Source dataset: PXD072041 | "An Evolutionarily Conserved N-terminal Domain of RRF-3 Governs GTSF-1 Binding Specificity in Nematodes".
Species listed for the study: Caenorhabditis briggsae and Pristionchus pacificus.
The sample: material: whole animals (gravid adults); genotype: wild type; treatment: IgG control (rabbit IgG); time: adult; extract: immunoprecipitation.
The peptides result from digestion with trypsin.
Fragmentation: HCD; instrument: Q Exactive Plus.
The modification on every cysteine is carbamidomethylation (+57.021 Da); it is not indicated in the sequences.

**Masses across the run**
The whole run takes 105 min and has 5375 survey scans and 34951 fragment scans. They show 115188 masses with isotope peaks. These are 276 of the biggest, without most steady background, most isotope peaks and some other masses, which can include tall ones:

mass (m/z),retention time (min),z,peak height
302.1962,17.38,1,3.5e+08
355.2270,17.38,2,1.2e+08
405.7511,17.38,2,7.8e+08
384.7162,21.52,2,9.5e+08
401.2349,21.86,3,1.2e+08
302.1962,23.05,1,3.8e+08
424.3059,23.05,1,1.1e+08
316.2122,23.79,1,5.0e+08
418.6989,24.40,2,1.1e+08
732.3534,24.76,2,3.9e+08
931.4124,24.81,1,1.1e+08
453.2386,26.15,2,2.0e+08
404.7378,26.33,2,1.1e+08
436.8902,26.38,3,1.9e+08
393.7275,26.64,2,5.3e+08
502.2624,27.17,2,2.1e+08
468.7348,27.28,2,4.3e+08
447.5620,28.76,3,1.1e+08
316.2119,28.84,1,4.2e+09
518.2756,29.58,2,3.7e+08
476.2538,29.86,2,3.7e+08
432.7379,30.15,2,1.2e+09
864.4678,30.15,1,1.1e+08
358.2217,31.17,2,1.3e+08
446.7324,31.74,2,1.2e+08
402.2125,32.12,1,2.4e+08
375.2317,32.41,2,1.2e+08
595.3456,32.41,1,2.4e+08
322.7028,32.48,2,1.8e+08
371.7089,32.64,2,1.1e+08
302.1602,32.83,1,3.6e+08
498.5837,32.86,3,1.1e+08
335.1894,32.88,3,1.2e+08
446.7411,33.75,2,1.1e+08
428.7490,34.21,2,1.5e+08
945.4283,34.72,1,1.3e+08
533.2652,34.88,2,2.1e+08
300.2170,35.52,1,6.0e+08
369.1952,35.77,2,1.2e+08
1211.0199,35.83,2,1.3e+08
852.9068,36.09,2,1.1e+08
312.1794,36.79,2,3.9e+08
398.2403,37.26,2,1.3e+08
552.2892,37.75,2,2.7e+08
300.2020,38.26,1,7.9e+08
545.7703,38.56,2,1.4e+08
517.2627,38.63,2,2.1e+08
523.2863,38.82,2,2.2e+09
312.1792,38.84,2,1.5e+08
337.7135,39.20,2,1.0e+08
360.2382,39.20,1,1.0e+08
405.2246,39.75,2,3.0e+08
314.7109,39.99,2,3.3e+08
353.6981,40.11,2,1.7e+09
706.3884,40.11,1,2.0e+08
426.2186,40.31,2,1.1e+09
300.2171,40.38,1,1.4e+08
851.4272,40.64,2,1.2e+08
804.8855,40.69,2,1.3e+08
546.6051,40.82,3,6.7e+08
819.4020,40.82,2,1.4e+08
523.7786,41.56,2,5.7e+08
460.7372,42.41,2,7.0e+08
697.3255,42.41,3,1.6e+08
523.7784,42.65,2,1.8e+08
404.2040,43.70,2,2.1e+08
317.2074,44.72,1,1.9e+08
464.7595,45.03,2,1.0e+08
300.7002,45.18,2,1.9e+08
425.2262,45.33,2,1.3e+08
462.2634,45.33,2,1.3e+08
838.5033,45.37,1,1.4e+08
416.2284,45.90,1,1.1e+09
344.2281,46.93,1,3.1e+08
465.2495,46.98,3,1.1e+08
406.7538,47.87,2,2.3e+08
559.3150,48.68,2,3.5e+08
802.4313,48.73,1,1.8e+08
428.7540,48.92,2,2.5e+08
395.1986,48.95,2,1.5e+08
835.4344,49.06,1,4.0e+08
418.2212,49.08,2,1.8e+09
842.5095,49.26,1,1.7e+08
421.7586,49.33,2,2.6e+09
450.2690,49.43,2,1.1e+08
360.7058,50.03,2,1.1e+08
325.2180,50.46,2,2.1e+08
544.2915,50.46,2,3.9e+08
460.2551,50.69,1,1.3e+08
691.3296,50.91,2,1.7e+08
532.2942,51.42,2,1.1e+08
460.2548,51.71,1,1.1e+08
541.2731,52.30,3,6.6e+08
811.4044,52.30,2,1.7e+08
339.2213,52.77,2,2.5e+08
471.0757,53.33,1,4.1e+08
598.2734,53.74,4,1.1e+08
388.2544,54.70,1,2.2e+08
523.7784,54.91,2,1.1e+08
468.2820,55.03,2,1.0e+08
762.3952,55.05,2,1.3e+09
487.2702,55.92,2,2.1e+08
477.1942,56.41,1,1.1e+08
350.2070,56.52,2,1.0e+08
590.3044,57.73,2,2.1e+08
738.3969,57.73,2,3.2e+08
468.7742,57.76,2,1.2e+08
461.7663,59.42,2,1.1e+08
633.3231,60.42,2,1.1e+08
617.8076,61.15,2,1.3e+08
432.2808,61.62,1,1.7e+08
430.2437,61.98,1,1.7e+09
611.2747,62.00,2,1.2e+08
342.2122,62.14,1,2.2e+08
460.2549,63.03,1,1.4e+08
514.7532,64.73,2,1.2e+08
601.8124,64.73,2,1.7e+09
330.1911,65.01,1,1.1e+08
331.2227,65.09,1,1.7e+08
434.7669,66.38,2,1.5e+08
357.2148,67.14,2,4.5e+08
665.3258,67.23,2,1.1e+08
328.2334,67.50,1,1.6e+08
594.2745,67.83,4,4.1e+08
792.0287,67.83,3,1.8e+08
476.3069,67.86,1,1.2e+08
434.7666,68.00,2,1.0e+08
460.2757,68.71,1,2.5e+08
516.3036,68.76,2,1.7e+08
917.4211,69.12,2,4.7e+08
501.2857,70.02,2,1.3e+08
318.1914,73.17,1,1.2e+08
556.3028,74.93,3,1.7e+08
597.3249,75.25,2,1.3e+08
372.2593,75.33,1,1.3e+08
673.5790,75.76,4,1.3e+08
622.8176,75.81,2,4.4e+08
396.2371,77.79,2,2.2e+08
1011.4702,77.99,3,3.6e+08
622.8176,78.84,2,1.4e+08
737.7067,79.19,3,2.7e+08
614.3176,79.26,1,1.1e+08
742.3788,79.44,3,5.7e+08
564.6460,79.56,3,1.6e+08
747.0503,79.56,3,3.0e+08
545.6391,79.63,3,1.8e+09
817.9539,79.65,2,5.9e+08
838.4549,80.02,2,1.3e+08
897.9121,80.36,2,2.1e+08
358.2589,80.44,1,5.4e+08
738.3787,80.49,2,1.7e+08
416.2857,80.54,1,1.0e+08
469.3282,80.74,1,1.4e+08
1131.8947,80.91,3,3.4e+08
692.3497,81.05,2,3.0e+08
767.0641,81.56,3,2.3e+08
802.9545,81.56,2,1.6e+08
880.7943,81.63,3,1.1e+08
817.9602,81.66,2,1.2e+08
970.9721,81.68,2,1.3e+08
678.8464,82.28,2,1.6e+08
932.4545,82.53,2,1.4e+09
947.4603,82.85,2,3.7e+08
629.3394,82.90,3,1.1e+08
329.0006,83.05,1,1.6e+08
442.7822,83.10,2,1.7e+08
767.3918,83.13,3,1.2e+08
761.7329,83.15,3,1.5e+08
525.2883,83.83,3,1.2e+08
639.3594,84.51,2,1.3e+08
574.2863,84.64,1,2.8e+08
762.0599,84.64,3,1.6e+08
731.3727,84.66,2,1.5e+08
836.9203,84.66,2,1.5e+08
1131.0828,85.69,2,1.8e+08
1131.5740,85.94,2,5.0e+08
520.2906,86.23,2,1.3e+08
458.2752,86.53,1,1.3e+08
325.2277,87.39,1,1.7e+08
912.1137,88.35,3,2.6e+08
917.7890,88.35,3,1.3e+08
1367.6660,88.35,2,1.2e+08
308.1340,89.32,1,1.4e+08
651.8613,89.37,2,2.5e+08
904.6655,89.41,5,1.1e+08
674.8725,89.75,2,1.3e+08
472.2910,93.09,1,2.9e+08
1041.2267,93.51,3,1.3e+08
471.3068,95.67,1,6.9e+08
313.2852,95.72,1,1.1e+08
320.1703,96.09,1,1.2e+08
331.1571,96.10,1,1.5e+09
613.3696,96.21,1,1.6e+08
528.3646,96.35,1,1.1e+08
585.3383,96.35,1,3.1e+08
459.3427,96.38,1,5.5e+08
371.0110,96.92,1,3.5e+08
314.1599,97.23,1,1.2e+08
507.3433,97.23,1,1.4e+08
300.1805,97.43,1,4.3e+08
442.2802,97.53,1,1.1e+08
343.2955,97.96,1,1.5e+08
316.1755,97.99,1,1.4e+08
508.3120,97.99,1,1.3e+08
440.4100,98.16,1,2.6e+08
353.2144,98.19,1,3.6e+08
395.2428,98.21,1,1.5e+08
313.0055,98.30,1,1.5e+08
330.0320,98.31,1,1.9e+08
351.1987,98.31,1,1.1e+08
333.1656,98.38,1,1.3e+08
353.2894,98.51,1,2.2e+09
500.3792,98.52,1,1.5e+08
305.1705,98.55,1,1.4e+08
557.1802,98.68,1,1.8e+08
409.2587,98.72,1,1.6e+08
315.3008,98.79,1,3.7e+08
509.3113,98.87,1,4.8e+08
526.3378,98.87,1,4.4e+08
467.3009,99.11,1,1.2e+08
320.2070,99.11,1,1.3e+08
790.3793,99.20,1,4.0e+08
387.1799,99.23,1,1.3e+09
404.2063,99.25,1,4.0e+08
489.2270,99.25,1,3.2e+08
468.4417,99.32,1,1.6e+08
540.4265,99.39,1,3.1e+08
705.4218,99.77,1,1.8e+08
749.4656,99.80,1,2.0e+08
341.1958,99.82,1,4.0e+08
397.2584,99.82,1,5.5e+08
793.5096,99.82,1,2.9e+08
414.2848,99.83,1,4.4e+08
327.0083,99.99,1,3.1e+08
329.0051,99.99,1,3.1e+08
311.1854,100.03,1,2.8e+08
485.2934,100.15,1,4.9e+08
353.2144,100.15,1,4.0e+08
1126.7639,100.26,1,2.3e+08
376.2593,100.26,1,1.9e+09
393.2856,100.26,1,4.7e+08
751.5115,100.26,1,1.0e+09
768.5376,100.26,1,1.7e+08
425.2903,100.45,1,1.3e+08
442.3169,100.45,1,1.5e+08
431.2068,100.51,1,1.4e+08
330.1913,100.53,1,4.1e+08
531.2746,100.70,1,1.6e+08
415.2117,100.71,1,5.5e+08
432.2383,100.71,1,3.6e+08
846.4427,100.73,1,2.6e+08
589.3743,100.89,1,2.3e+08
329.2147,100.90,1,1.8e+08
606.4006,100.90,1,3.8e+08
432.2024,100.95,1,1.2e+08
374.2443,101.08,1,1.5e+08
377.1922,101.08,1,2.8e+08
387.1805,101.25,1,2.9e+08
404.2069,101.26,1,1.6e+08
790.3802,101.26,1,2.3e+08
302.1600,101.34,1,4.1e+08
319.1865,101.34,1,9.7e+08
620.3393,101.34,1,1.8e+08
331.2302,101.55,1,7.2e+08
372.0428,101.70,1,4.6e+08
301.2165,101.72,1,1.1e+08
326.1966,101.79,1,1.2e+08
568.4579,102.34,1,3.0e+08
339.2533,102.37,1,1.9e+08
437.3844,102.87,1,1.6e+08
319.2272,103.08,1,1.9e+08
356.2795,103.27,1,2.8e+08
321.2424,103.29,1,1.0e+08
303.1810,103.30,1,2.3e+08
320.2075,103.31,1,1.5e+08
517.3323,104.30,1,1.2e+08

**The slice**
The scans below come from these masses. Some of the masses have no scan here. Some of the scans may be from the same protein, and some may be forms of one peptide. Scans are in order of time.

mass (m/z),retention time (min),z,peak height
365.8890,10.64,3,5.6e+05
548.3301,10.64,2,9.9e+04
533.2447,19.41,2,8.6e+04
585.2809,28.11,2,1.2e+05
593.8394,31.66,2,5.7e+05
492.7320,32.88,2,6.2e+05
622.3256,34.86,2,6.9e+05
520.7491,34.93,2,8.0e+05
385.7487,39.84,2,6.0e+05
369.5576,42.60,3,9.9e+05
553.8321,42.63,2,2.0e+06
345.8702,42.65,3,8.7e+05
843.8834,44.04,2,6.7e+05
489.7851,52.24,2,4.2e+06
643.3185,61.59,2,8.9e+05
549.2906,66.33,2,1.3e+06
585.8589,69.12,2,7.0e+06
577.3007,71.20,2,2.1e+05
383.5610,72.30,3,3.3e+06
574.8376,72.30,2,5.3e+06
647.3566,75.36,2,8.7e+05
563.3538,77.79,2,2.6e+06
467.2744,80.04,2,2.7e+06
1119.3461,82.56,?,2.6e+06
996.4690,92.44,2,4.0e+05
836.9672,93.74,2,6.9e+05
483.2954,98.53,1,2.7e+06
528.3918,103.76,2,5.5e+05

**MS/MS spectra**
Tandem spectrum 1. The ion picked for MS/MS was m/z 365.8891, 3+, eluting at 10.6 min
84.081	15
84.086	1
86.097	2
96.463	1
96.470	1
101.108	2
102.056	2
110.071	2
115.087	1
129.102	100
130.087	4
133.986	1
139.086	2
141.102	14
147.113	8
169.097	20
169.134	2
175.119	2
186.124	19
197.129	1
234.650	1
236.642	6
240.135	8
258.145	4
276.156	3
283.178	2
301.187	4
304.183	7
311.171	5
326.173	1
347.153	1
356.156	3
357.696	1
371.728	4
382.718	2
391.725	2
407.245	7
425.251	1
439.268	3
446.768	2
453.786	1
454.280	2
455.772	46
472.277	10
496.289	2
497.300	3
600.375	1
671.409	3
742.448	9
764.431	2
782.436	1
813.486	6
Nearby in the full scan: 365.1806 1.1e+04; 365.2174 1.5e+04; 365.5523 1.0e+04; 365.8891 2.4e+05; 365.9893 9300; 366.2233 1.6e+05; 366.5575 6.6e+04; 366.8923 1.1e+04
Best candidate: GKPAAAKPVEK
ID confidence: 99%
Close rivals: none found
From: Large ribosomal subunit protein uL23 N-terminal domain-containing protein (WBGene00304403, A0A8R1Z8S4, Pristionchus pacificus)
Peak labels:
* 147.113 = y1
* 276.156 = y2
* 472.277 = y4
* 236.642 = y4^2
* 600.375 = y5
* 671.409 = y6
* 742.448 = y7
* 371.728 = y7^2
* 813.486 = y8
* 407.245 = y8^2
* 455.772 = y9^2
* 186.124 = b2
* 283.178 = b3
* 425.251 = b5
* 496.289 = b6
* 129.102 = y1-H2O
* 130.087 = y1-NH3
* 258.145 = y2-H2O
* 446.768 = y9-H2O^2
* 169.097 = b2-NH3
* 240.135 = b6-NH3^2
* 304.183 = b7-NH3^2
* 169.134 = internal PV-CO
* 197.129 = internal PV
* 311.171 = internal PAAA
* 326.173 = internal PVE
* 439.268 = internal PAAAK
* 84.081 = K-NH3 immonium
* 101.108 = K immonium
* 102.056 = E immonium

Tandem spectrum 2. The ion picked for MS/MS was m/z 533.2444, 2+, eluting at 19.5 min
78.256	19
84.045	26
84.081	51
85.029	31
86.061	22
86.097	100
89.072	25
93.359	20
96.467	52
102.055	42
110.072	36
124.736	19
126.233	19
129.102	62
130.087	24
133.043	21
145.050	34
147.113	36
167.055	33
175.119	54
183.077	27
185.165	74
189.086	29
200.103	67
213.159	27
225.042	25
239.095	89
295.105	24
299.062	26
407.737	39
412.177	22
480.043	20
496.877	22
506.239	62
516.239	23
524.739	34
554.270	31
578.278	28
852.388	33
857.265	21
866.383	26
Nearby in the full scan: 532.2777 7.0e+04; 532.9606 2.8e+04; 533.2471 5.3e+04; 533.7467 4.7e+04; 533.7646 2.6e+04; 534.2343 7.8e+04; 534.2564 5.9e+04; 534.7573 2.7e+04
Best candidate: unknown

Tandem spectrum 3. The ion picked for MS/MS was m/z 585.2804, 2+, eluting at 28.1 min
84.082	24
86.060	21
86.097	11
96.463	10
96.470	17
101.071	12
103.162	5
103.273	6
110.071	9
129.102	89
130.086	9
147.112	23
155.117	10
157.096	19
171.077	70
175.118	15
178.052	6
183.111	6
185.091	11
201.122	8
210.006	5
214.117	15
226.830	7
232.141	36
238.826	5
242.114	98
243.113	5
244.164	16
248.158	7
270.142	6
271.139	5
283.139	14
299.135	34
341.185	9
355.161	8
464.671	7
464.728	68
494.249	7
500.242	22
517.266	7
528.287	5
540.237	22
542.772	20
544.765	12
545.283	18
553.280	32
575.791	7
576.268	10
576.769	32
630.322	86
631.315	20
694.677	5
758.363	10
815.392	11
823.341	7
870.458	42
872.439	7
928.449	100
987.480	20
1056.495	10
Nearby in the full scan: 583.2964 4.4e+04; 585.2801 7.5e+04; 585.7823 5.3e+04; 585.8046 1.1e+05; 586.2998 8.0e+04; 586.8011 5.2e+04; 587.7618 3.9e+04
Best candidate: unassigned

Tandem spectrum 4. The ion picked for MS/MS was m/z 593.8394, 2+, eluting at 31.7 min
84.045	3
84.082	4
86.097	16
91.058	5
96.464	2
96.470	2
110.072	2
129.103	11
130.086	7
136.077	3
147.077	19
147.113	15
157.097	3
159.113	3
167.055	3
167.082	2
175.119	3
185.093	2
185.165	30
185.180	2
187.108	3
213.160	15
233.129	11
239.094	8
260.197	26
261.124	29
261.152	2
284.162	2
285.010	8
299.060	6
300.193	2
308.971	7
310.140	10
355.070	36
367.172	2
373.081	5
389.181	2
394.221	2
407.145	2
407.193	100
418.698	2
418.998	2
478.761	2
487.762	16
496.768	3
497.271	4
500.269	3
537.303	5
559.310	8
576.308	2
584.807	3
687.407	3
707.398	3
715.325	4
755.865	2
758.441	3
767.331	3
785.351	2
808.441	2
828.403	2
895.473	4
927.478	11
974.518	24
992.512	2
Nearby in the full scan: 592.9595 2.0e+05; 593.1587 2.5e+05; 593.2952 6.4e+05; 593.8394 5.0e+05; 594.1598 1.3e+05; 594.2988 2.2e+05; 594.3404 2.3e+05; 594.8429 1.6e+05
Best candidate: LVSEAKPSDIK
ID confidence: 99%
Close rivals: none found
From: Nra-4 (WBGene00092159, A0A8R1Y7I9, Pristionchus pacificus)
Peak labels:
* 147.113 = y1
* 260.197 = y2
* 559.310 = y5
* 687.407 = y6
* 758.441 = y7
* 974.518 = y9
* 487.762 = y9^2
* 213.160 = b2
* 300.193 = b3
* 500.269 = b5
* 927.478 = b9
* 129.103 = y1-H2O
* 130.086 = y1-NH3
* 478.761 = y9-H2O^2
* 185.165 = a2
* 84.045 = E-H2O immonium
* 84.082 = K-NH3 immonium
* 86.097 = L/I immonium

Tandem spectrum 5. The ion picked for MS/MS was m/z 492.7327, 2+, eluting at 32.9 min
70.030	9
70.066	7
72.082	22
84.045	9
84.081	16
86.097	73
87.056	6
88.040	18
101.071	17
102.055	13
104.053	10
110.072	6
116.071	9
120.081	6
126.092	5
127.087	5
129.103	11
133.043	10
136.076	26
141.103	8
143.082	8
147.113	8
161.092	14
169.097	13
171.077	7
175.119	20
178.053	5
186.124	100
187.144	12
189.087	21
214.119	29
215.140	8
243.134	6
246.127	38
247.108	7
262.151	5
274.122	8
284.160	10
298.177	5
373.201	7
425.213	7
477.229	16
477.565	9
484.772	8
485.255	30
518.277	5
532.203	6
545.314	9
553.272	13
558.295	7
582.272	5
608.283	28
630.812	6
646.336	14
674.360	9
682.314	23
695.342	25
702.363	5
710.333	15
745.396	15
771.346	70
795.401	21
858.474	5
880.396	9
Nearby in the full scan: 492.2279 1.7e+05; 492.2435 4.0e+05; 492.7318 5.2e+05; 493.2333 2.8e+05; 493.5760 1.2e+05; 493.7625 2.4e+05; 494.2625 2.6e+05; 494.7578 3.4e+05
Best candidate: NVYSSMQR
ID confidence: 30%
Close rivals: other (70%)
From: Nra-4 (WBGene00092159, A0A8R1Y7I9, Pristionchus pacificus), if the peptide is right
Peak labels:
* 175.119 = y1
* 608.283 = y5
* 771.346 = y6
* 214.119 = b2
* 87.056 = a1
* 186.124 = a2
* 72.082 = V immonium
* 84.045 = Q-NH3 immonium
* 101.071 = Q immonium
* 104.053 = M immonium
* 136.076 = Y immonium

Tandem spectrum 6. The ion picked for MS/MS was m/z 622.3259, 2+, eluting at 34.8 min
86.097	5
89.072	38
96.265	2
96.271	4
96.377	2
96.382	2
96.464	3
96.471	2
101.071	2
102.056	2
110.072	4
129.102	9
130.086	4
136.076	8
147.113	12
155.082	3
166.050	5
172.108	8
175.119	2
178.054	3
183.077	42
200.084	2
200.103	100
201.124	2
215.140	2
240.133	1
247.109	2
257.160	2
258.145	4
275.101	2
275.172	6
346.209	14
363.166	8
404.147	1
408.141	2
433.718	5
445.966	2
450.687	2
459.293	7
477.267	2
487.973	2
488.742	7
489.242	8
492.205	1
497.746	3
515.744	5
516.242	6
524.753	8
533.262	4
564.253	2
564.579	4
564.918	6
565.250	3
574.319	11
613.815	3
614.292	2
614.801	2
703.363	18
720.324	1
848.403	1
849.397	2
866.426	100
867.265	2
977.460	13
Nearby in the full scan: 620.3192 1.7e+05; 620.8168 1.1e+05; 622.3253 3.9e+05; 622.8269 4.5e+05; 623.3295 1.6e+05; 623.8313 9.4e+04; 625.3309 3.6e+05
Best candidate: no peptide assigned

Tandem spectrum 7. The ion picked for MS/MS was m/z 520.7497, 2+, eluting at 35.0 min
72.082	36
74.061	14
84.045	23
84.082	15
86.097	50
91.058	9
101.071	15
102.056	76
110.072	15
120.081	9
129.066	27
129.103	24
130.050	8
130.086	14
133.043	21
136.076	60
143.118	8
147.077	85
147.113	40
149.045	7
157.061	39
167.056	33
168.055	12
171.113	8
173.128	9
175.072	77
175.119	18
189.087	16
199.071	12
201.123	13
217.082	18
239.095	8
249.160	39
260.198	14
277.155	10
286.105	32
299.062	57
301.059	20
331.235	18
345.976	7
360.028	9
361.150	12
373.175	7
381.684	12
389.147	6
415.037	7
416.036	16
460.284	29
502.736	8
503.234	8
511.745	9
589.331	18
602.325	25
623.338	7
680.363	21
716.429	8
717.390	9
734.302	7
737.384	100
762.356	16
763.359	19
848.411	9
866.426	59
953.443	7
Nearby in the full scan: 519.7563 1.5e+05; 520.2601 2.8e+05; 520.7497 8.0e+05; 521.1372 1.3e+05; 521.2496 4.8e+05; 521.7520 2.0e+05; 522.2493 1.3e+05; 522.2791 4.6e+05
Best candidate: SSEGGYEALK
ID confidence: 99%
Close rivals: none found
From: Nra-4 (WBGene00092159, A0A8R1Y7I9, Pristionchus pacificus)
Peak labels:
* 147.113 = y1
* 260.198 = y2
* 331.235 = y3
* 623.338 = y5
* 680.363 = y6
* 737.384 = y7
* 866.426 = y8
* 175.072 = b2
* 129.103 = y1-H2O
* 130.086 = y1-NH3
* 848.411 = y8-H2O
* 157.061 = b2-H2O
* 286.105 = b3-H2O
* 147.077 = a2
* 511.745 = precursor-H2O^2
* 189.087 = internal SE-CO
* 199.071 = internal SE-H2O
* 217.082 = internal SE
* 84.045 = E-H2O immonium
* 84.082 = K-NH3 immonium
* 86.097 = L/I immonium
* 102.056 = E immonium
* 136.076 = Y immonium

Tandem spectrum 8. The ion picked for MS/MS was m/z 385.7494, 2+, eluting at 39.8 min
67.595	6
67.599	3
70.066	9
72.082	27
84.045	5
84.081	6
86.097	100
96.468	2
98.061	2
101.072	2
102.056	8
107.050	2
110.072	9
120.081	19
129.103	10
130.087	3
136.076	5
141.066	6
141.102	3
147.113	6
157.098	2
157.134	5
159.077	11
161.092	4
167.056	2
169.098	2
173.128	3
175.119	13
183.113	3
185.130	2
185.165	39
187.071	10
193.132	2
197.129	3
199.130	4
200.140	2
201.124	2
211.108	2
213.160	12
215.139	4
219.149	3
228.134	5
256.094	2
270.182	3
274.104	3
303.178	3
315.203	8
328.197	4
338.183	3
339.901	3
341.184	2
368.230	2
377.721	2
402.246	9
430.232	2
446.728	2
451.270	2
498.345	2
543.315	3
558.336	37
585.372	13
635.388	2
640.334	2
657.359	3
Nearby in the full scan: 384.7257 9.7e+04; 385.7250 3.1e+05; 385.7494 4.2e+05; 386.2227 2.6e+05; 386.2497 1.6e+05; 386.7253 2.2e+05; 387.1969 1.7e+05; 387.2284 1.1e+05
Best candidate: LVGVVAGR
ID confidence: 50%
Close rivals: other (50%)
From: tRNA (carboxymethyluridine(34)-5-O)-methyltransferase (WBGene00104059, A0A2A6CHB1, Pristionchus pacificus), if the peptide is right
Peak labels:
* 175.119 = y1
* 303.178 = y3
* 402.246 = y4
* 558.336 = y6
* 213.160 = b2
* 270.182 = b3
* 185.165 = a2
* 129.103 = internal VG-CO
* 157.098 = internal VG
* 228.134 = internal VAG
* 72.082 = V immonium
* 86.097 = L/I immonium

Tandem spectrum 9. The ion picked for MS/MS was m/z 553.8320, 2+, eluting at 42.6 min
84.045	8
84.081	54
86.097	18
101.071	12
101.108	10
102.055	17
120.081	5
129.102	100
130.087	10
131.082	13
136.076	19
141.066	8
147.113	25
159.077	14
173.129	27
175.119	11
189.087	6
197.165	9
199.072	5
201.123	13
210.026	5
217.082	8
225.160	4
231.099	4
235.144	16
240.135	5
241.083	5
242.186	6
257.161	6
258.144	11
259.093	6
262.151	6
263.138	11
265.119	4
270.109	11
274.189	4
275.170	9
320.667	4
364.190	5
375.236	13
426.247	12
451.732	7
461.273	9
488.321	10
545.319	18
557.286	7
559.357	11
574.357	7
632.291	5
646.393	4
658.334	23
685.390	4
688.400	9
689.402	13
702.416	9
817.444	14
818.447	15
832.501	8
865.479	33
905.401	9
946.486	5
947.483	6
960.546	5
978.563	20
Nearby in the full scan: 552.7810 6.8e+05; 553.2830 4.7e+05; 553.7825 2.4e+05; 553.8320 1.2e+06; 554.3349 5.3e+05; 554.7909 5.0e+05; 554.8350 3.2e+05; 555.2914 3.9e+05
Best candidate: KLYQISVQK
ID confidence: 99%
Close rivals: none found
From: Large ribosomal subunit protein uL23 N-terminal domain-containing protein (WBGene00304403, A0A8R1Z8S4, Pristionchus pacificus)
Peak labels:
* 147.113 = y1
* 275.170 = y2
* 461.273 = y4
* 574.357 = y5
* 702.416 = y6
* 865.479 = y7
* 978.563 = y8
* 242.186 = b2
* 646.393 = b5
* 832.501 = b7
* 960.546 = b8
* 129.102 = y1-H2O
* 130.087 = y1-NH3
* 257.161 = y2-H2O
* 258.144 = y2-NH3
* 685.390 = y6-NH3
* 225.160 = b2-NH3
* 101.108 = a1
* 545.319 = precursor-NH3^2
* 84.045 = Q-NH3 immonium
* 84.081 = K-NH3 immonium
* 86.097 = L/I immonium
* 101.071 = Q immonium
* 136.076 = Y immonium

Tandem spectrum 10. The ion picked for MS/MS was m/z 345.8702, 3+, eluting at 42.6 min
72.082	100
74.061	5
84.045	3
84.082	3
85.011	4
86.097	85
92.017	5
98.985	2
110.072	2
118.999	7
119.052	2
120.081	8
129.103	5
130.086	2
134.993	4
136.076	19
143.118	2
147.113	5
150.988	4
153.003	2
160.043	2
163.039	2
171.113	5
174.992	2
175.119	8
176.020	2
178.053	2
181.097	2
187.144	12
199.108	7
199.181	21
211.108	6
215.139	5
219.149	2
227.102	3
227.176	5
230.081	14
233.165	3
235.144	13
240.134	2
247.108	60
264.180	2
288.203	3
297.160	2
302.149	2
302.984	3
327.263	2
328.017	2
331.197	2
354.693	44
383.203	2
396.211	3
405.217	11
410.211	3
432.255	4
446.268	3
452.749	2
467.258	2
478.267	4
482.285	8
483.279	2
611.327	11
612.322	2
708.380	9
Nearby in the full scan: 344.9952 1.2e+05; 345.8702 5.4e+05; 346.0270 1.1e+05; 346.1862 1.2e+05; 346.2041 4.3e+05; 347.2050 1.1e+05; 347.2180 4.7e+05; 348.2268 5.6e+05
Best candidate: LLTPEGHLR
ID confidence: 99%
Close rivals: none found
From: Nra-4 (WBGene00092159, A0A8R1Y7I9, Pristionchus pacificus)
Peak labels:
* 175.119 = y1
* 288.203 = y2
* 482.285 = y4
* 611.327 = y5
* 708.380 = y6
* 354.693 = y6^2
* 405.217 = y7^2
* 227.176 = b2
* 297.160 = y5-H2O^2
* 396.211 = y7-H2O^2
* 199.181 = a2
* 74.061 = T immonium
* 84.045 = E-H2O immonium
* 86.097 = L/I immonium
* 110.072 = H immonium

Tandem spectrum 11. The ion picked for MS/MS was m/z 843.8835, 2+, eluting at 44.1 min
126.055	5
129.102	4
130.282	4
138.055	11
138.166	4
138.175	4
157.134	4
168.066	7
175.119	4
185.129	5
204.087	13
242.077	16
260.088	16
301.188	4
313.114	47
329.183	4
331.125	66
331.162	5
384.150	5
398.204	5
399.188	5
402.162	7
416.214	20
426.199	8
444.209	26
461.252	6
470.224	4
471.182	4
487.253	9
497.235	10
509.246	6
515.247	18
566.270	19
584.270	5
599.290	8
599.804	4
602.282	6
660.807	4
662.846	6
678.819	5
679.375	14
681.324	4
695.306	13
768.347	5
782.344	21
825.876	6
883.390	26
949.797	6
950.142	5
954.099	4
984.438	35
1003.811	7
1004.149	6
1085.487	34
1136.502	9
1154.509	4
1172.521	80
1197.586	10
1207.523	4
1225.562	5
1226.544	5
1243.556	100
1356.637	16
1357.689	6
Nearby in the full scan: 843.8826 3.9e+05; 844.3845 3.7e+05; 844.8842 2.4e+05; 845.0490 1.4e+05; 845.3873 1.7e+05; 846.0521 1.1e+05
Best candidate: DGSAIASTTTSEGGNYR
ID confidence: 99%
Close rivals: none found
From: Nra-4 (WBGene00092159, A0A8R1Y7I9, Pristionchus pacificus)
Peak labels:
* 175.119 = y1
* 509.246 = y4
* 566.270 = y5
* 695.306 = y6
* 782.344 = y7
* 883.390 = y8
* 984.438 = y9
* 1085.487 = y10
* 1172.521 = y11
* 1243.556 = y12
* 1356.637 = y13
* 678.819 = y13^2
* 260.088 = b3
* 331.125 = b4
* 444.209 = b5
* 515.247 = b6
* 602.282 = b7
* 1154.509 = y11-H2O
* 242.077 = b3-H2O
* 313.114 = b4-H2O
* 426.199 = b5-H2O
* 497.235 = b6-H2O
* 584.270 = b7-H2O
* 416.214 = a5
* 487.253 = a6
* 157.134 = internal AI-CO
* 185.129 = internal AI
* 329.183 = internal GSAI

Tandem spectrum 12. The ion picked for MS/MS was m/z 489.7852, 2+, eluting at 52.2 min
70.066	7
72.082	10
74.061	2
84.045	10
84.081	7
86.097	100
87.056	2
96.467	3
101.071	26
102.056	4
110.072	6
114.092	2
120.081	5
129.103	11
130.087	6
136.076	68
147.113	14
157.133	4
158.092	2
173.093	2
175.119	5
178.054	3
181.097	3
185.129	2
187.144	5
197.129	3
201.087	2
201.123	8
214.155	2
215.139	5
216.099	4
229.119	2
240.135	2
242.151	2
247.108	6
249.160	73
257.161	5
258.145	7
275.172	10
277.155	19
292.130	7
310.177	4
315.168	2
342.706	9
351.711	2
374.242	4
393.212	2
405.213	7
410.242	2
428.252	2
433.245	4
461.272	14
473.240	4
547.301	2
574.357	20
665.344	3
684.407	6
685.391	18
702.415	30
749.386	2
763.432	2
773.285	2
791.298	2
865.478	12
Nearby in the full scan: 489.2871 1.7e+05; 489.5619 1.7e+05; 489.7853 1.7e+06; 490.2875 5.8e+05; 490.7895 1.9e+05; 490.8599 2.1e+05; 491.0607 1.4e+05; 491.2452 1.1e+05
Compared with scan 9, the neutral mass is about 128.09 Da lighter. Shared peaks include scan 9's y1, y2, y4, y5, y6 and y7.
Best candidate: LYQISVQK
ID confidence: 99%
Close rivals: none found
From: Large ribosomal subunit protein uL23 N-terminal domain-containing protein (WBGene00304403, A0A8R1Z8S4, Pristionchus pacificus)
Peak labels:
* 147.113 = y1
* 275.172 = y2
* 374.242 = y3
* 461.272 = y4
* 574.357 = y5
* 702.415 = y6
* 351.711 = y6^2
* 865.478 = y7
* 433.245 = y7^2
* 277.155 = b2
* 405.213 = b3
* 129.103 = y1-H2O
* 130.087 = y1-NH3
* 257.161 = y2-H2O
* 258.145 = y2-NH3
* 684.407 = y6-H2O
* 685.391 = y6-NH3
* 342.706 = y6-H2O^2
* 249.160 = a2
* 201.123 = internal IS
* 214.155 = internal QI-CO
* 242.151 = internal QI
* 292.130 = internal YQ
* 315.168 = internal SVQ
* 428.252 = internal QISV
* 72.082 = V immonium
* 84.045 = Q-NH3 immonium
* 84.081 = K-NH3 immonium
* 86.097 = L/I immonium
* 101.071 = Q immonium
* 136.076 = Y immonium

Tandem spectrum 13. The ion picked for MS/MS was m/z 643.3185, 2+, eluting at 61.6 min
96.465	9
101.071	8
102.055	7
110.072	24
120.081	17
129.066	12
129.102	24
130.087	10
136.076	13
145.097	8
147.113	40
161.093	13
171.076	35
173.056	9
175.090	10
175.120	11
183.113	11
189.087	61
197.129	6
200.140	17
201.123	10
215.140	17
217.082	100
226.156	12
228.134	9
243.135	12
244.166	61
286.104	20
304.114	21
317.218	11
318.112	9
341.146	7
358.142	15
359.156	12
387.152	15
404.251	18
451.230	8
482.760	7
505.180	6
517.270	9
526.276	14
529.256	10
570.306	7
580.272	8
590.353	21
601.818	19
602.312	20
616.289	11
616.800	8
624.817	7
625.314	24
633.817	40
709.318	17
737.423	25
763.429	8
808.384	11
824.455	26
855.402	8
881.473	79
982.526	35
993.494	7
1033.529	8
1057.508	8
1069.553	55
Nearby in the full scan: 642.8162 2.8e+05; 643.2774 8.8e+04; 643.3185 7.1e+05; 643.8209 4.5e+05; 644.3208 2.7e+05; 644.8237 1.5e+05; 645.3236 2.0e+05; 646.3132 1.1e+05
Best candidate: TDSTGSFSVSGLK
ID confidence: 99%
Close rivals: none found
From: Nra-4 (WBGene00092159, A0A8R1Y7I9, Pristionchus pacificus)
Peak labels:
* 147.113 = y1
* 317.218 = y3
* 404.251 = y4
* 590.353 = y6
* 737.423 = y7
* 824.455 = y8
* 881.473 = y9
* 982.526 = y10
* 1069.553 = y11
* 217.082 = b2
* 304.114 = b3
* 129.102 = y1-H2O
* 130.087 = y1-NH3
* 482.760 = y10-H2O^2
* 526.276 = y11-H2O^2
* 286.104 = b3-H2O
* 387.152 = b4-H2O
* 189.087 = a2
* 120.081 = F immonium

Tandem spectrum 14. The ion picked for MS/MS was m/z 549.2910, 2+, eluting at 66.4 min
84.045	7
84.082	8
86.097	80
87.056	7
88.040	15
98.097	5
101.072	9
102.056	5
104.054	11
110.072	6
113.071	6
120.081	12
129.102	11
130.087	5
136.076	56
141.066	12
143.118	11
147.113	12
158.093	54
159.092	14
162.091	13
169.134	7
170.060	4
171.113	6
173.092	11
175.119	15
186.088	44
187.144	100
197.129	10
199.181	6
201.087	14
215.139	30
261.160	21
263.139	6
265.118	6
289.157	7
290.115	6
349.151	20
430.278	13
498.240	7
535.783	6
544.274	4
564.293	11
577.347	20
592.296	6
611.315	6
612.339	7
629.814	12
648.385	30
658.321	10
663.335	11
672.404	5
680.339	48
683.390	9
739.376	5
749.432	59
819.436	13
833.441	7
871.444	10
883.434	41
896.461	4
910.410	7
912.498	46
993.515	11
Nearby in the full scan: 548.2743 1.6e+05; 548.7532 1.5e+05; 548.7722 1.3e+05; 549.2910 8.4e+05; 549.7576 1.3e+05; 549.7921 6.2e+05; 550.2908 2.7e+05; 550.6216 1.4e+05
Best candidate: NAYTAFGVVR
ID confidence: 99%
Close rivals: none found
From: Nra-4 (WBGene00092159, A0A8R1Y7I9, Pristionchus pacificus)
Peak labels:
* 175.119 = y1
* 430.278 = y4
* 577.347 = y5
* 648.385 = y6
* 749.432 = y7
* 912.498 = y8
* 186.088 = b2
* 349.151 = b3
* 87.056 = a1
* 158.093 = a2
* 120.081 = F immonium
* 136.076 = Y immonium

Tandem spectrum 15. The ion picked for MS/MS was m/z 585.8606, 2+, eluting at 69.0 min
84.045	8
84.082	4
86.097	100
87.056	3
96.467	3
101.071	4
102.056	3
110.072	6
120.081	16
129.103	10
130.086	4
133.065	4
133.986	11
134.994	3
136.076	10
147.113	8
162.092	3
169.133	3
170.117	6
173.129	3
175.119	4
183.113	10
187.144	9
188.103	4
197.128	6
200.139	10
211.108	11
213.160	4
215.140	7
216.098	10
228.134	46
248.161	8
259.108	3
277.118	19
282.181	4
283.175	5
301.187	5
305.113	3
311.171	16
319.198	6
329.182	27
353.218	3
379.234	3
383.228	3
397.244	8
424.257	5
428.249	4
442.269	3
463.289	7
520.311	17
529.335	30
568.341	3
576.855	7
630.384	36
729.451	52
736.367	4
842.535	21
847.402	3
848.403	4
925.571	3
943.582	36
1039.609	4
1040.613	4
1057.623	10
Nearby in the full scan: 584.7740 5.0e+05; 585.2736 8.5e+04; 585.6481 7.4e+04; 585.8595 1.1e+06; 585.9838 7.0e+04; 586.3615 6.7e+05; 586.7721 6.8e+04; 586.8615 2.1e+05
Best candidate: INTLVTPLATK
ID confidence: 99%
Close rivals: none found
From: Large ribosomal subunit protein uL23 N-terminal domain-containing protein (WBGene00304403, A0A8R1Z8S4, Pristionchus pacificus)
Peak labels:
* 147.113 = y1
* 248.161 = y2
* 319.198 = y3
* 529.335 = y5
* 630.384 = y6
* 729.451 = y7
* 842.535 = y8
* 943.582 = y9
* 1057.623 = y10
* 228.134 = b2
* 329.182 = b3
* 442.269 = b4
* 129.103 = y1-H2O
* 130.086 = y1-NH3
* 925.571 = y9-H2O
* 463.289 = y9-H2O^2
* 1039.609 = y10-H2O
* 520.311 = y10-H2O^2
* 211.108 = b2-NH3
* 311.171 = b3-H2O
* 424.257 = b4-H2O
* 200.139 = a2
* 301.187 = a3
* 576.855 = precursor-H2O^2
* 187.144 = internal TL-CO
* 188.103 = internal NT-CO
* 197.128 = internal TL-H2O
* 213.160 = internal LV
* 215.140 = internal TL
* 216.098 = internal NT
* 282.181 = internal PLA
* 383.228 = internal TPLA
* 428.249 = internal NTLV
* 84.082 = K-NH3 immonium
* 86.097 = L/I immonium
* 87.056 = N immonium
* 1040.613 = y10-H2O isotope

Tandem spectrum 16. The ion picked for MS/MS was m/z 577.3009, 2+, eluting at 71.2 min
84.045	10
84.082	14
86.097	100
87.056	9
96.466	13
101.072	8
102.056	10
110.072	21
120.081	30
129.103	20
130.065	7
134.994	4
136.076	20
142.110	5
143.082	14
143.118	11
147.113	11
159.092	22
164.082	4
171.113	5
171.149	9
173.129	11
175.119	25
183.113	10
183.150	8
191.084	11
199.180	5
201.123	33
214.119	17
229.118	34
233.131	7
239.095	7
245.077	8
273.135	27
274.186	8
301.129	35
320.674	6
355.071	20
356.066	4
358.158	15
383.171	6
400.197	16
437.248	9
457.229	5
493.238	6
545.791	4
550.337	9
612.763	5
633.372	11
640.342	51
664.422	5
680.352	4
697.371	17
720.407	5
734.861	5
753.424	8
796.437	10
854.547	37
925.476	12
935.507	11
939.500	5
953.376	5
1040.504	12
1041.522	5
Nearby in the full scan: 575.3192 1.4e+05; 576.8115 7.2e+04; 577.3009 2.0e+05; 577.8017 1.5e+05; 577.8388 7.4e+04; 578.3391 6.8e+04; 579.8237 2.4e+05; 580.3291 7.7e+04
Best candidate: LDEVM[Oxidation]LYVR
ID confidence: 99%
Close rivals: none found
From: Nra-4 (WBGene00092159, A0A8R1Y7I9, Pristionchus pacificus)
Peak labels:
* 175.119 = y1
* 274.186 = y2
* 437.248 = y3
* 550.337 = y4
* 697.371 = y5
* 796.437 = y6
* 925.476 = y7
* 1040.504 = y8
* 229.118 = b2
* 358.158 = b3
* 457.229 = b4
* 633.372 = y5-CH4SO
* 680.352 = y5-NH3
* 201.123 = a2
* 84.045 = E-H2O immonium
* 86.097 = L/I immonium
* 102.056 = E immonium
* 136.076 = Y immonium

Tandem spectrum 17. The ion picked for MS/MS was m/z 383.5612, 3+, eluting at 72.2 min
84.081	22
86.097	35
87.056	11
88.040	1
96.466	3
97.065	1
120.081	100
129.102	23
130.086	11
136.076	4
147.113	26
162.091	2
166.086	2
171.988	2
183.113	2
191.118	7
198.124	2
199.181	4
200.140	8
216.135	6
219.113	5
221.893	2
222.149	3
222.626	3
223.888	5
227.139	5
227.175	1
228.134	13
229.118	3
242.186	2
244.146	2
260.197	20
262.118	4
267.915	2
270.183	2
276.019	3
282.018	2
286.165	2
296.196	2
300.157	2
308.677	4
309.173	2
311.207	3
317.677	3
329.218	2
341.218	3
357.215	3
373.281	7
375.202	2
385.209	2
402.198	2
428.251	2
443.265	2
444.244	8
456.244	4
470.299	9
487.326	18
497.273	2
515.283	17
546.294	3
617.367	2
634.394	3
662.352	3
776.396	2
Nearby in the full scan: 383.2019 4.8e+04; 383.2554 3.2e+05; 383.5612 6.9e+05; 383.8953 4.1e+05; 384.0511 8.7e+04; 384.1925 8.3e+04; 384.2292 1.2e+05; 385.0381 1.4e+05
Best candidate: SKLDAFNIIK
ID confidence: 99%
Close rivals: none found
From: Large ribosomal subunit protein uL23 N-terminal domain-containing protein (WBGene00304403, A0A8R1Z8S4, Pristionchus pacificus)
Peak labels:
* 147.113 = y1
* 260.197 = y2
* 373.281 = y3
* 487.326 = y4
* 634.394 = y5
* 216.135 = b2
* 329.218 = b3
* 444.244 = b4
* 222.626 = b4^2
* 515.283 = b5
* 662.352 = b6
* 776.396 = b7
* 129.102 = y1-H2O
* 130.086 = y1-NH3
* 242.186 = y2-H2O
* 470.299 = y4-NH3
* 617.367 = y5-NH3
* 198.124 = b2-H2O
* 311.207 = b3-H2O
* 497.273 = b5-H2O
* 191.118 = internal AF-CO
* 199.181 = internal II-CO
* 200.140 = internal NI-CO
* 219.113 = internal AF
* 227.175 = internal II
* 228.134 = internal NI
* 229.118 = internal LD
* 262.118 = internal FN
* 300.157 = internal LDA
* 341.218 = internal NII
* 357.215 = internal KLD
* 375.202 = internal FNI
* 428.251 = internal KLDA
* 84.081 = K-NH3 immonium
* 86.097 = L/I immonium
* 87.056 = N immonium
* 88.040 = D immonium
* 120.081 = F immonium

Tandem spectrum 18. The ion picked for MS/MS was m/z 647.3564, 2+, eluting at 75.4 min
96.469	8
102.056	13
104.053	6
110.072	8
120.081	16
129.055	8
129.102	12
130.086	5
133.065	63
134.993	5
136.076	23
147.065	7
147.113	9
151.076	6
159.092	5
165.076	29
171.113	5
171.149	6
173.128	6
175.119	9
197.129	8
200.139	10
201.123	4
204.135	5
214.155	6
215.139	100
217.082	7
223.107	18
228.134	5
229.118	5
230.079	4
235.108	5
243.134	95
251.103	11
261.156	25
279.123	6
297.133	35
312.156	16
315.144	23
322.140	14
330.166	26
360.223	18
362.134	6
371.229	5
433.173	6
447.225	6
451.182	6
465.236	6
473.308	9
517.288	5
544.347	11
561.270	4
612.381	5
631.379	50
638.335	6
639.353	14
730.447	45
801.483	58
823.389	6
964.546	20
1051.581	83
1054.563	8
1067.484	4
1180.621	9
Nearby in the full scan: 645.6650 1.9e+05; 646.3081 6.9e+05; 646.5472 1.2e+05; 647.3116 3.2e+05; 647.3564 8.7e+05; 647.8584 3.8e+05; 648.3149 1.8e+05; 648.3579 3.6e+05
Best candidate: LESYAVSAIVGGK
ID confidence: 99%
Close rivals: none found
From: Nra-4 (WBGene00092159, A0A8R1Y7I9, Pristionchus pacificus)
Peak labels:
* 147.113 = y1
* 204.135 = y2
* 261.156 = y3
* 360.223 = y4
* 473.308 = y5
* 544.347 = y6
* 631.379 = y7
* 730.447 = y8
* 801.483 = y9
* 964.546 = y10
* 1051.581 = y11
* 1180.621 = y12
* 243.134 = b2
* 330.166 = b3
* 129.102 = y1-H2O
* 130.086 = y1-NH3
* 517.288 = y11-H2O^2
* 312.156 = b3-H2O
* 215.139 = a2
* 171.113 = internal AV
* 217.082 = internal ES
* 223.107 = internal SY-CO
* 235.108 = internal YA
* 251.103 = internal SY
* 322.140 = internal SYA
* 371.229 = internal VSAI
* 451.182 = internal ESYA
* 102.056 = E immonium
* 136.076 = Y immonium

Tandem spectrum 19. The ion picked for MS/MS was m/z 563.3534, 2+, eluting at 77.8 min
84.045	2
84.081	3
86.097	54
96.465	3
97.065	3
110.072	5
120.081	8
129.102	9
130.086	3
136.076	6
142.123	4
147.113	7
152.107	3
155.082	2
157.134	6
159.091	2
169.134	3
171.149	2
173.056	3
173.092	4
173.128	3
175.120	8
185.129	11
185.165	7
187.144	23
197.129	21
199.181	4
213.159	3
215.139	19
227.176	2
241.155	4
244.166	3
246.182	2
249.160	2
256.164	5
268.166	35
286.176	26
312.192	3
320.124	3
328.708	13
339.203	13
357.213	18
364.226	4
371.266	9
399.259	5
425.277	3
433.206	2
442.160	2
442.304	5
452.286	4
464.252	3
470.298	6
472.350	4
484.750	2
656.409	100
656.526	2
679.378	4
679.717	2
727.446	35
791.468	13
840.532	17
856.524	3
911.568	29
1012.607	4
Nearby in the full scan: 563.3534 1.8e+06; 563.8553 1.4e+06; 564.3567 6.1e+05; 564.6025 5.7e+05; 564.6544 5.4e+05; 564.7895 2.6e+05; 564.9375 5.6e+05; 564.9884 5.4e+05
Best candidate: LTALAPGTLIR
ID confidence: 99%
Close rivals: none found
From: Nra-4 (WBGene00092159, A0A8R1Y7I9, Pristionchus pacificus)
Peak labels:
* 175.120 = y1
* 656.409 = y6
* 328.708 = y6^2
* 727.446 = y7
* 364.226 = y7^2
* 840.532 = y8
* 911.568 = y9
* 1012.607 = y10
* 215.139 = b2
* 286.176 = b3
* 399.259 = b4
* 470.298 = b5
* 197.129 = b2-H2O
* 268.166 = b3-H2O
* 452.286 = b5-H2O
* 187.144 = a2
* 371.266 = a4
* 442.304 = a5
* 155.082 = internal PG
* 157.134 = internal AL-CO
* 173.092 = internal TA
* 185.129 = internal AL
* 199.181 = internal LI-CO
* 227.176 = internal LI
* 256.164 = internal ALA
* 339.203 = internal LAPG
* 357.213 = internal TALA
* 86.097 = L/I immonium

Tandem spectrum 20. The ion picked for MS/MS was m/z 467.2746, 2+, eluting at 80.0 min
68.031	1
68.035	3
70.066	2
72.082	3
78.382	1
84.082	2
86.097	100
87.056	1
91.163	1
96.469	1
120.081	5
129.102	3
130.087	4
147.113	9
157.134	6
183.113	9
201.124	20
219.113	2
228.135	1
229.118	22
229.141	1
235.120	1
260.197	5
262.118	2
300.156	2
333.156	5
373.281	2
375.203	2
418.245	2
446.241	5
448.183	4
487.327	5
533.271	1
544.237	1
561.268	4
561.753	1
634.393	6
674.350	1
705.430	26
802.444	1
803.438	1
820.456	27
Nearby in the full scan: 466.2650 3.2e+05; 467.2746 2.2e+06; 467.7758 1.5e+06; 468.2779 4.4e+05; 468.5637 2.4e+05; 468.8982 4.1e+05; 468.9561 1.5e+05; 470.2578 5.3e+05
Relative to scan 17, the neutral mass is about 215.13 Da lighter. Recurring here: scan 17's y1, y2, y3, y4 and y5. Shifted by that mass: scan 17's b4 to 229.118 (b2 here), b5 to 300.156 (b3 here), b7 to 561.268 (b5 here).
Best candidate: LDAFNIIK
ID confidence: 99%
Close rivals: none found
From: Large ribosomal subunit protein uL23 N-terminal domain-containing protein (WBGene00304403, A0A8R1Z8S4, Pristionchus pacificus)
Peak labels:
* 147.113 = y1
* 260.197 = y2
* 373.281 = y3
* 487.327 = y4
* 634.393 = y5
* 705.430 = y6
* 820.456 = y7
* 229.118 = b2
* 300.156 = b3
* 561.268 = b5
* 674.350 = b6
* 129.102 = y1-H2O
* 130.087 = y1-NH3
* 802.444 = y7-H2O
* 544.237 = b5-NH3
* 201.124 = a2
* 533.271 = a5
* 219.113 = internal AF
* 228.135 = internal NI
* 262.118 = internal FN
* 333.156 = internal AFN
* 375.203 = internal FNI
* 446.241 = internal AFNI
* 448.183 = internal DAFN
* 84.082 = K-NH3 immonium
* 86.097 = L/I immonium
* 87.056 = N immonium
* 120.081 = F immonium

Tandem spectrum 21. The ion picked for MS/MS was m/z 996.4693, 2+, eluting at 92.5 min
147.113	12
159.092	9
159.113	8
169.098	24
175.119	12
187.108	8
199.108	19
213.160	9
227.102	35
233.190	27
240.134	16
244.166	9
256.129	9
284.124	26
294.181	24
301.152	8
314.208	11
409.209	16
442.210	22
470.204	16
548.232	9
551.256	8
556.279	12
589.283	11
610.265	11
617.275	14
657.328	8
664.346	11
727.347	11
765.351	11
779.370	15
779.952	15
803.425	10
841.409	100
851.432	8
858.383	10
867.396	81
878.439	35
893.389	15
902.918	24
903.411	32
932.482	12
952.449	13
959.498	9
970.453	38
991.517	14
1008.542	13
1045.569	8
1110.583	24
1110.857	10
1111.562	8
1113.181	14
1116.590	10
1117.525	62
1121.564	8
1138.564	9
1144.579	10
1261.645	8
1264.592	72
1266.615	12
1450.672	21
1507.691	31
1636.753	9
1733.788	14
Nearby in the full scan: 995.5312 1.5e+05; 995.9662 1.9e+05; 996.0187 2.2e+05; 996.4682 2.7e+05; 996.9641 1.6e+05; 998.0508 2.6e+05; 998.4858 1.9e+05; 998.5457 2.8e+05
Best candidate: VSAPEGWFFEPSTFDFK isolated at M+1
ID confidence: 99%
Close rivals: none found
From: Nra-4 (WBGene00092159, A0A8R1Y7I9, Pristionchus pacificus)
Peak labels:
* 147.113 = y1
* 294.181 = y2
* 409.209 = y3
* 556.279 = y4
* 657.328 = y5
* 841.409 = y7
* 970.453 = y8
* 1117.525 = y9
* 1264.592 = y10
* 1450.672 = y11
* 1507.691 = y12
* 1733.788 = y14
* 867.396 = y14^2
* 902.918 = y15^2
* 187.108 = b2
* 727.347 = b7
* 952.449 = y8-H2O
* 858.383 = y14-H2O^2
* 169.098 = b2-H2O
* 240.134 = b3-H2O
* 159.113 = a2
* 199.108 = internal PE-CO
* 227.102 = internal PE
* 256.129 = internal SAP
* 284.124 = internal PEG
* 470.204 = internal PEGW
* 610.265 = internal WFFE
* 617.275 = internal PEGWF
* 159.092 = W immonium

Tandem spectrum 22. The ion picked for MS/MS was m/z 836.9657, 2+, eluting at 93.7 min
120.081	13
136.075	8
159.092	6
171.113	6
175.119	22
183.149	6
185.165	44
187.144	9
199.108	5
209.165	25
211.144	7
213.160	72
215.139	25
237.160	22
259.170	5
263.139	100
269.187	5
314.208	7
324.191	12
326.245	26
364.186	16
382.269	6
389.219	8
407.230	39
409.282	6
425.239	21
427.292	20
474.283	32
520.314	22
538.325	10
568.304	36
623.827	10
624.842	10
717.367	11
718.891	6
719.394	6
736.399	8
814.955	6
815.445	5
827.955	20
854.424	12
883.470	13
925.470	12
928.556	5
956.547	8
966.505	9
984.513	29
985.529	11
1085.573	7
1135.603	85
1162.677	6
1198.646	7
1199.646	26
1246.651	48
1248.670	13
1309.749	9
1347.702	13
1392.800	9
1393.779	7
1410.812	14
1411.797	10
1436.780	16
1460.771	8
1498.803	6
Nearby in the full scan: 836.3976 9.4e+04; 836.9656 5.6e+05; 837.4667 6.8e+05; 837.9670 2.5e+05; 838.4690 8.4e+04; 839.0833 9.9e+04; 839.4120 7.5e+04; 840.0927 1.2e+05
Best candidate: LVLTPLSSTHLFTPF
ID confidence: 70%
Close rivals: other (30%)
From: Nra-4 (WBGene00092159, A0A8R1Y7I9, Pristionchus pacificus), if the peptide is right
Peak labels:
* 263.139 = y2
* 364.186 = y3
* 1246.651 = y11
* 623.827 = y11^2
* 1347.702 = y12
* 1460.771 = y13
* 213.160 = b2
* 326.245 = b3
* 427.292 = b4
* 1162.677 = b11
* 1309.749 = b12
* 1410.812 = b13
* 409.282 = b4-H2O
* 1392.800 = b13-H2O
* 185.165 = a2
* 827.955 = precursor-H2O^2
* 314.208 = internal VLT
* 120.081 = F immonium

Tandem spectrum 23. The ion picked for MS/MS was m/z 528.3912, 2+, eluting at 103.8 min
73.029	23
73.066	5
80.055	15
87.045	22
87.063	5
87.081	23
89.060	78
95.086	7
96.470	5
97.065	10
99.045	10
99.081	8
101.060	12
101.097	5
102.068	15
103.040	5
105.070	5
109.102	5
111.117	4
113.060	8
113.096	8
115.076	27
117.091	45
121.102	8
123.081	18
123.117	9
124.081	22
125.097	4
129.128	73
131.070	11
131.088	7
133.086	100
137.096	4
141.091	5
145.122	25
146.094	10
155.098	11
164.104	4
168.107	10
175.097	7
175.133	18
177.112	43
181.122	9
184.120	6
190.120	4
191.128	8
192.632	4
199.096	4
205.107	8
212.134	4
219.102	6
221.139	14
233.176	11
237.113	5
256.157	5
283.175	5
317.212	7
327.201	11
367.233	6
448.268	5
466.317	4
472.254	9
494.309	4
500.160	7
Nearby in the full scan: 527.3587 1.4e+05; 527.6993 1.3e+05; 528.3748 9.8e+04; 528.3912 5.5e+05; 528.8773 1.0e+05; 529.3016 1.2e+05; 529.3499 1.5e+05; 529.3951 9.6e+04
Best candidate: none found

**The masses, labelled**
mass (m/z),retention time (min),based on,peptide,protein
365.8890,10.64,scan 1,GKPAAAKPVEK,Large ribosomal subunit protein uL23 N-terminal domain-containing protein (A0A8R1Z8S4)
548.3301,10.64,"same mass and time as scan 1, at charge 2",GKPAAAKPVEK,Large ribosomal subunit protein uL23 N-terminal domain-containing protein (A0A8R1Z8S4)
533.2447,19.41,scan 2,not assigned,-
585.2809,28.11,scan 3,not assigned,-
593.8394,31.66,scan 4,LVSEAKPSDIK,Nra-4 (A0A8R1Y7I9)
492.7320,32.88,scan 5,NVYSSMQR (only a guess),"Nra-4 (A0A8R1Y7I9), if the peptide is right"
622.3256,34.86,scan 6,not assigned,-
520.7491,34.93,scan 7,SSEGGYEALK,Nra-4 (A0A8R1Y7I9)
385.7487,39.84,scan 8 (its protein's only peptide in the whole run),LVGVVAGR (uncertain),"tRNA (carboxymethyluridine(34)-5-O)-methyltransferase (A0A2A6CHB1), if the peptide is right (rests on one peptide)"
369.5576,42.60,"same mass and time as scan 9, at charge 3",KLYQISVQK,Large ribosomal subunit protein uL23 N-terminal domain-containing protein (A0A8R1Z8S4)
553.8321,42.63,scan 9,KLYQISVQK,Large ribosomal subunit protein uL23 N-terminal domain-containing protein (A0A8R1Z8S4)
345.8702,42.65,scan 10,LLTPEGHLR,Nra-4 (A0A8R1Y7I9)
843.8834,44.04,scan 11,DGSAIASTTTSEGGNYR,Nra-4 (A0A8R1Y7I9)
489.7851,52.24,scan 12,LYQISVQK,Large ribosomal subunit protein uL23 N-terminal domain-containing protein (A0A8R1Z8S4)
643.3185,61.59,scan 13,TDSTGSFSVSGLK,Nra-4 (A0A8R1Y7I9)
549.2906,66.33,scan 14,NAYTAFGVVR,Nra-4 (A0A8R1Y7I9)
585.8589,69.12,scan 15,INTLVTPLATK,Large ribosomal subunit protein uL23 N-terminal domain-containing protein (A0A8R1Z8S4)
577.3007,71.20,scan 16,LDEVM[Oxidation]LYVR,Nra-4 (A0A8R1Y7I9)
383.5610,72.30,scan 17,SKLDAFNIIK,Large ribosomal subunit protein uL23 N-terminal domain-containing protein (A0A8R1Z8S4)
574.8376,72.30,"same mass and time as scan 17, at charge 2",SKLDAFNIIK,Large ribosomal subunit protein uL23 N-terminal domain-containing protein (A0A8R1Z8S4)
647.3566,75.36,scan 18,LESYAVSAIVGGK,Nra-4 (A0A8R1Y7I9)
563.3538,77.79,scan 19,LTALAPGTLIR,Nra-4 (A0A8R1Y7I9)
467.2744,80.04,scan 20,LDAFNIIK,Large ribosomal subunit protein uL23 N-terminal domain-containing protein (A0A8R1Z8S4)
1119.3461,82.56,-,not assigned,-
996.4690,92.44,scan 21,VSAPEGWFFEPSTFDFK isolated at M+1,Nra-4 (A0A8R1Y7I9)
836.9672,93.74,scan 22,LVLTPLSSTHLFTPF (uncertain),"Nra-4 (A0A8R1Y7I9), if the peptide is right"
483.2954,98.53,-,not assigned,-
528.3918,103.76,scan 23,not assigned,-

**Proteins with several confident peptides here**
- Scans 1, 9, 12, 15, 17 and 20: 6 peptides of Large ribosomal subunit protein uL23 N-terminal domain-containing protein (WBGene00304403, A0A8R1Z8S4, Pristionchus pacificus). These scans cover residues 5-15, 70-79 and 116-135 of its 157 residues.
- Scans 4, 7, 10, 11, 13, 14, 16, 18, 19 and 21: 10 peptides of Nra-4 (WBGene00092159, A0A8R1Y7I9, Pristionchus pacificus). These scans cover residues 44-52, 78-94, 139-155, 331-343, 390-410, 615-627, 794-802, 822-832 and 864-873 of its 1116 residues. Scans 5 and 22 may belong here too.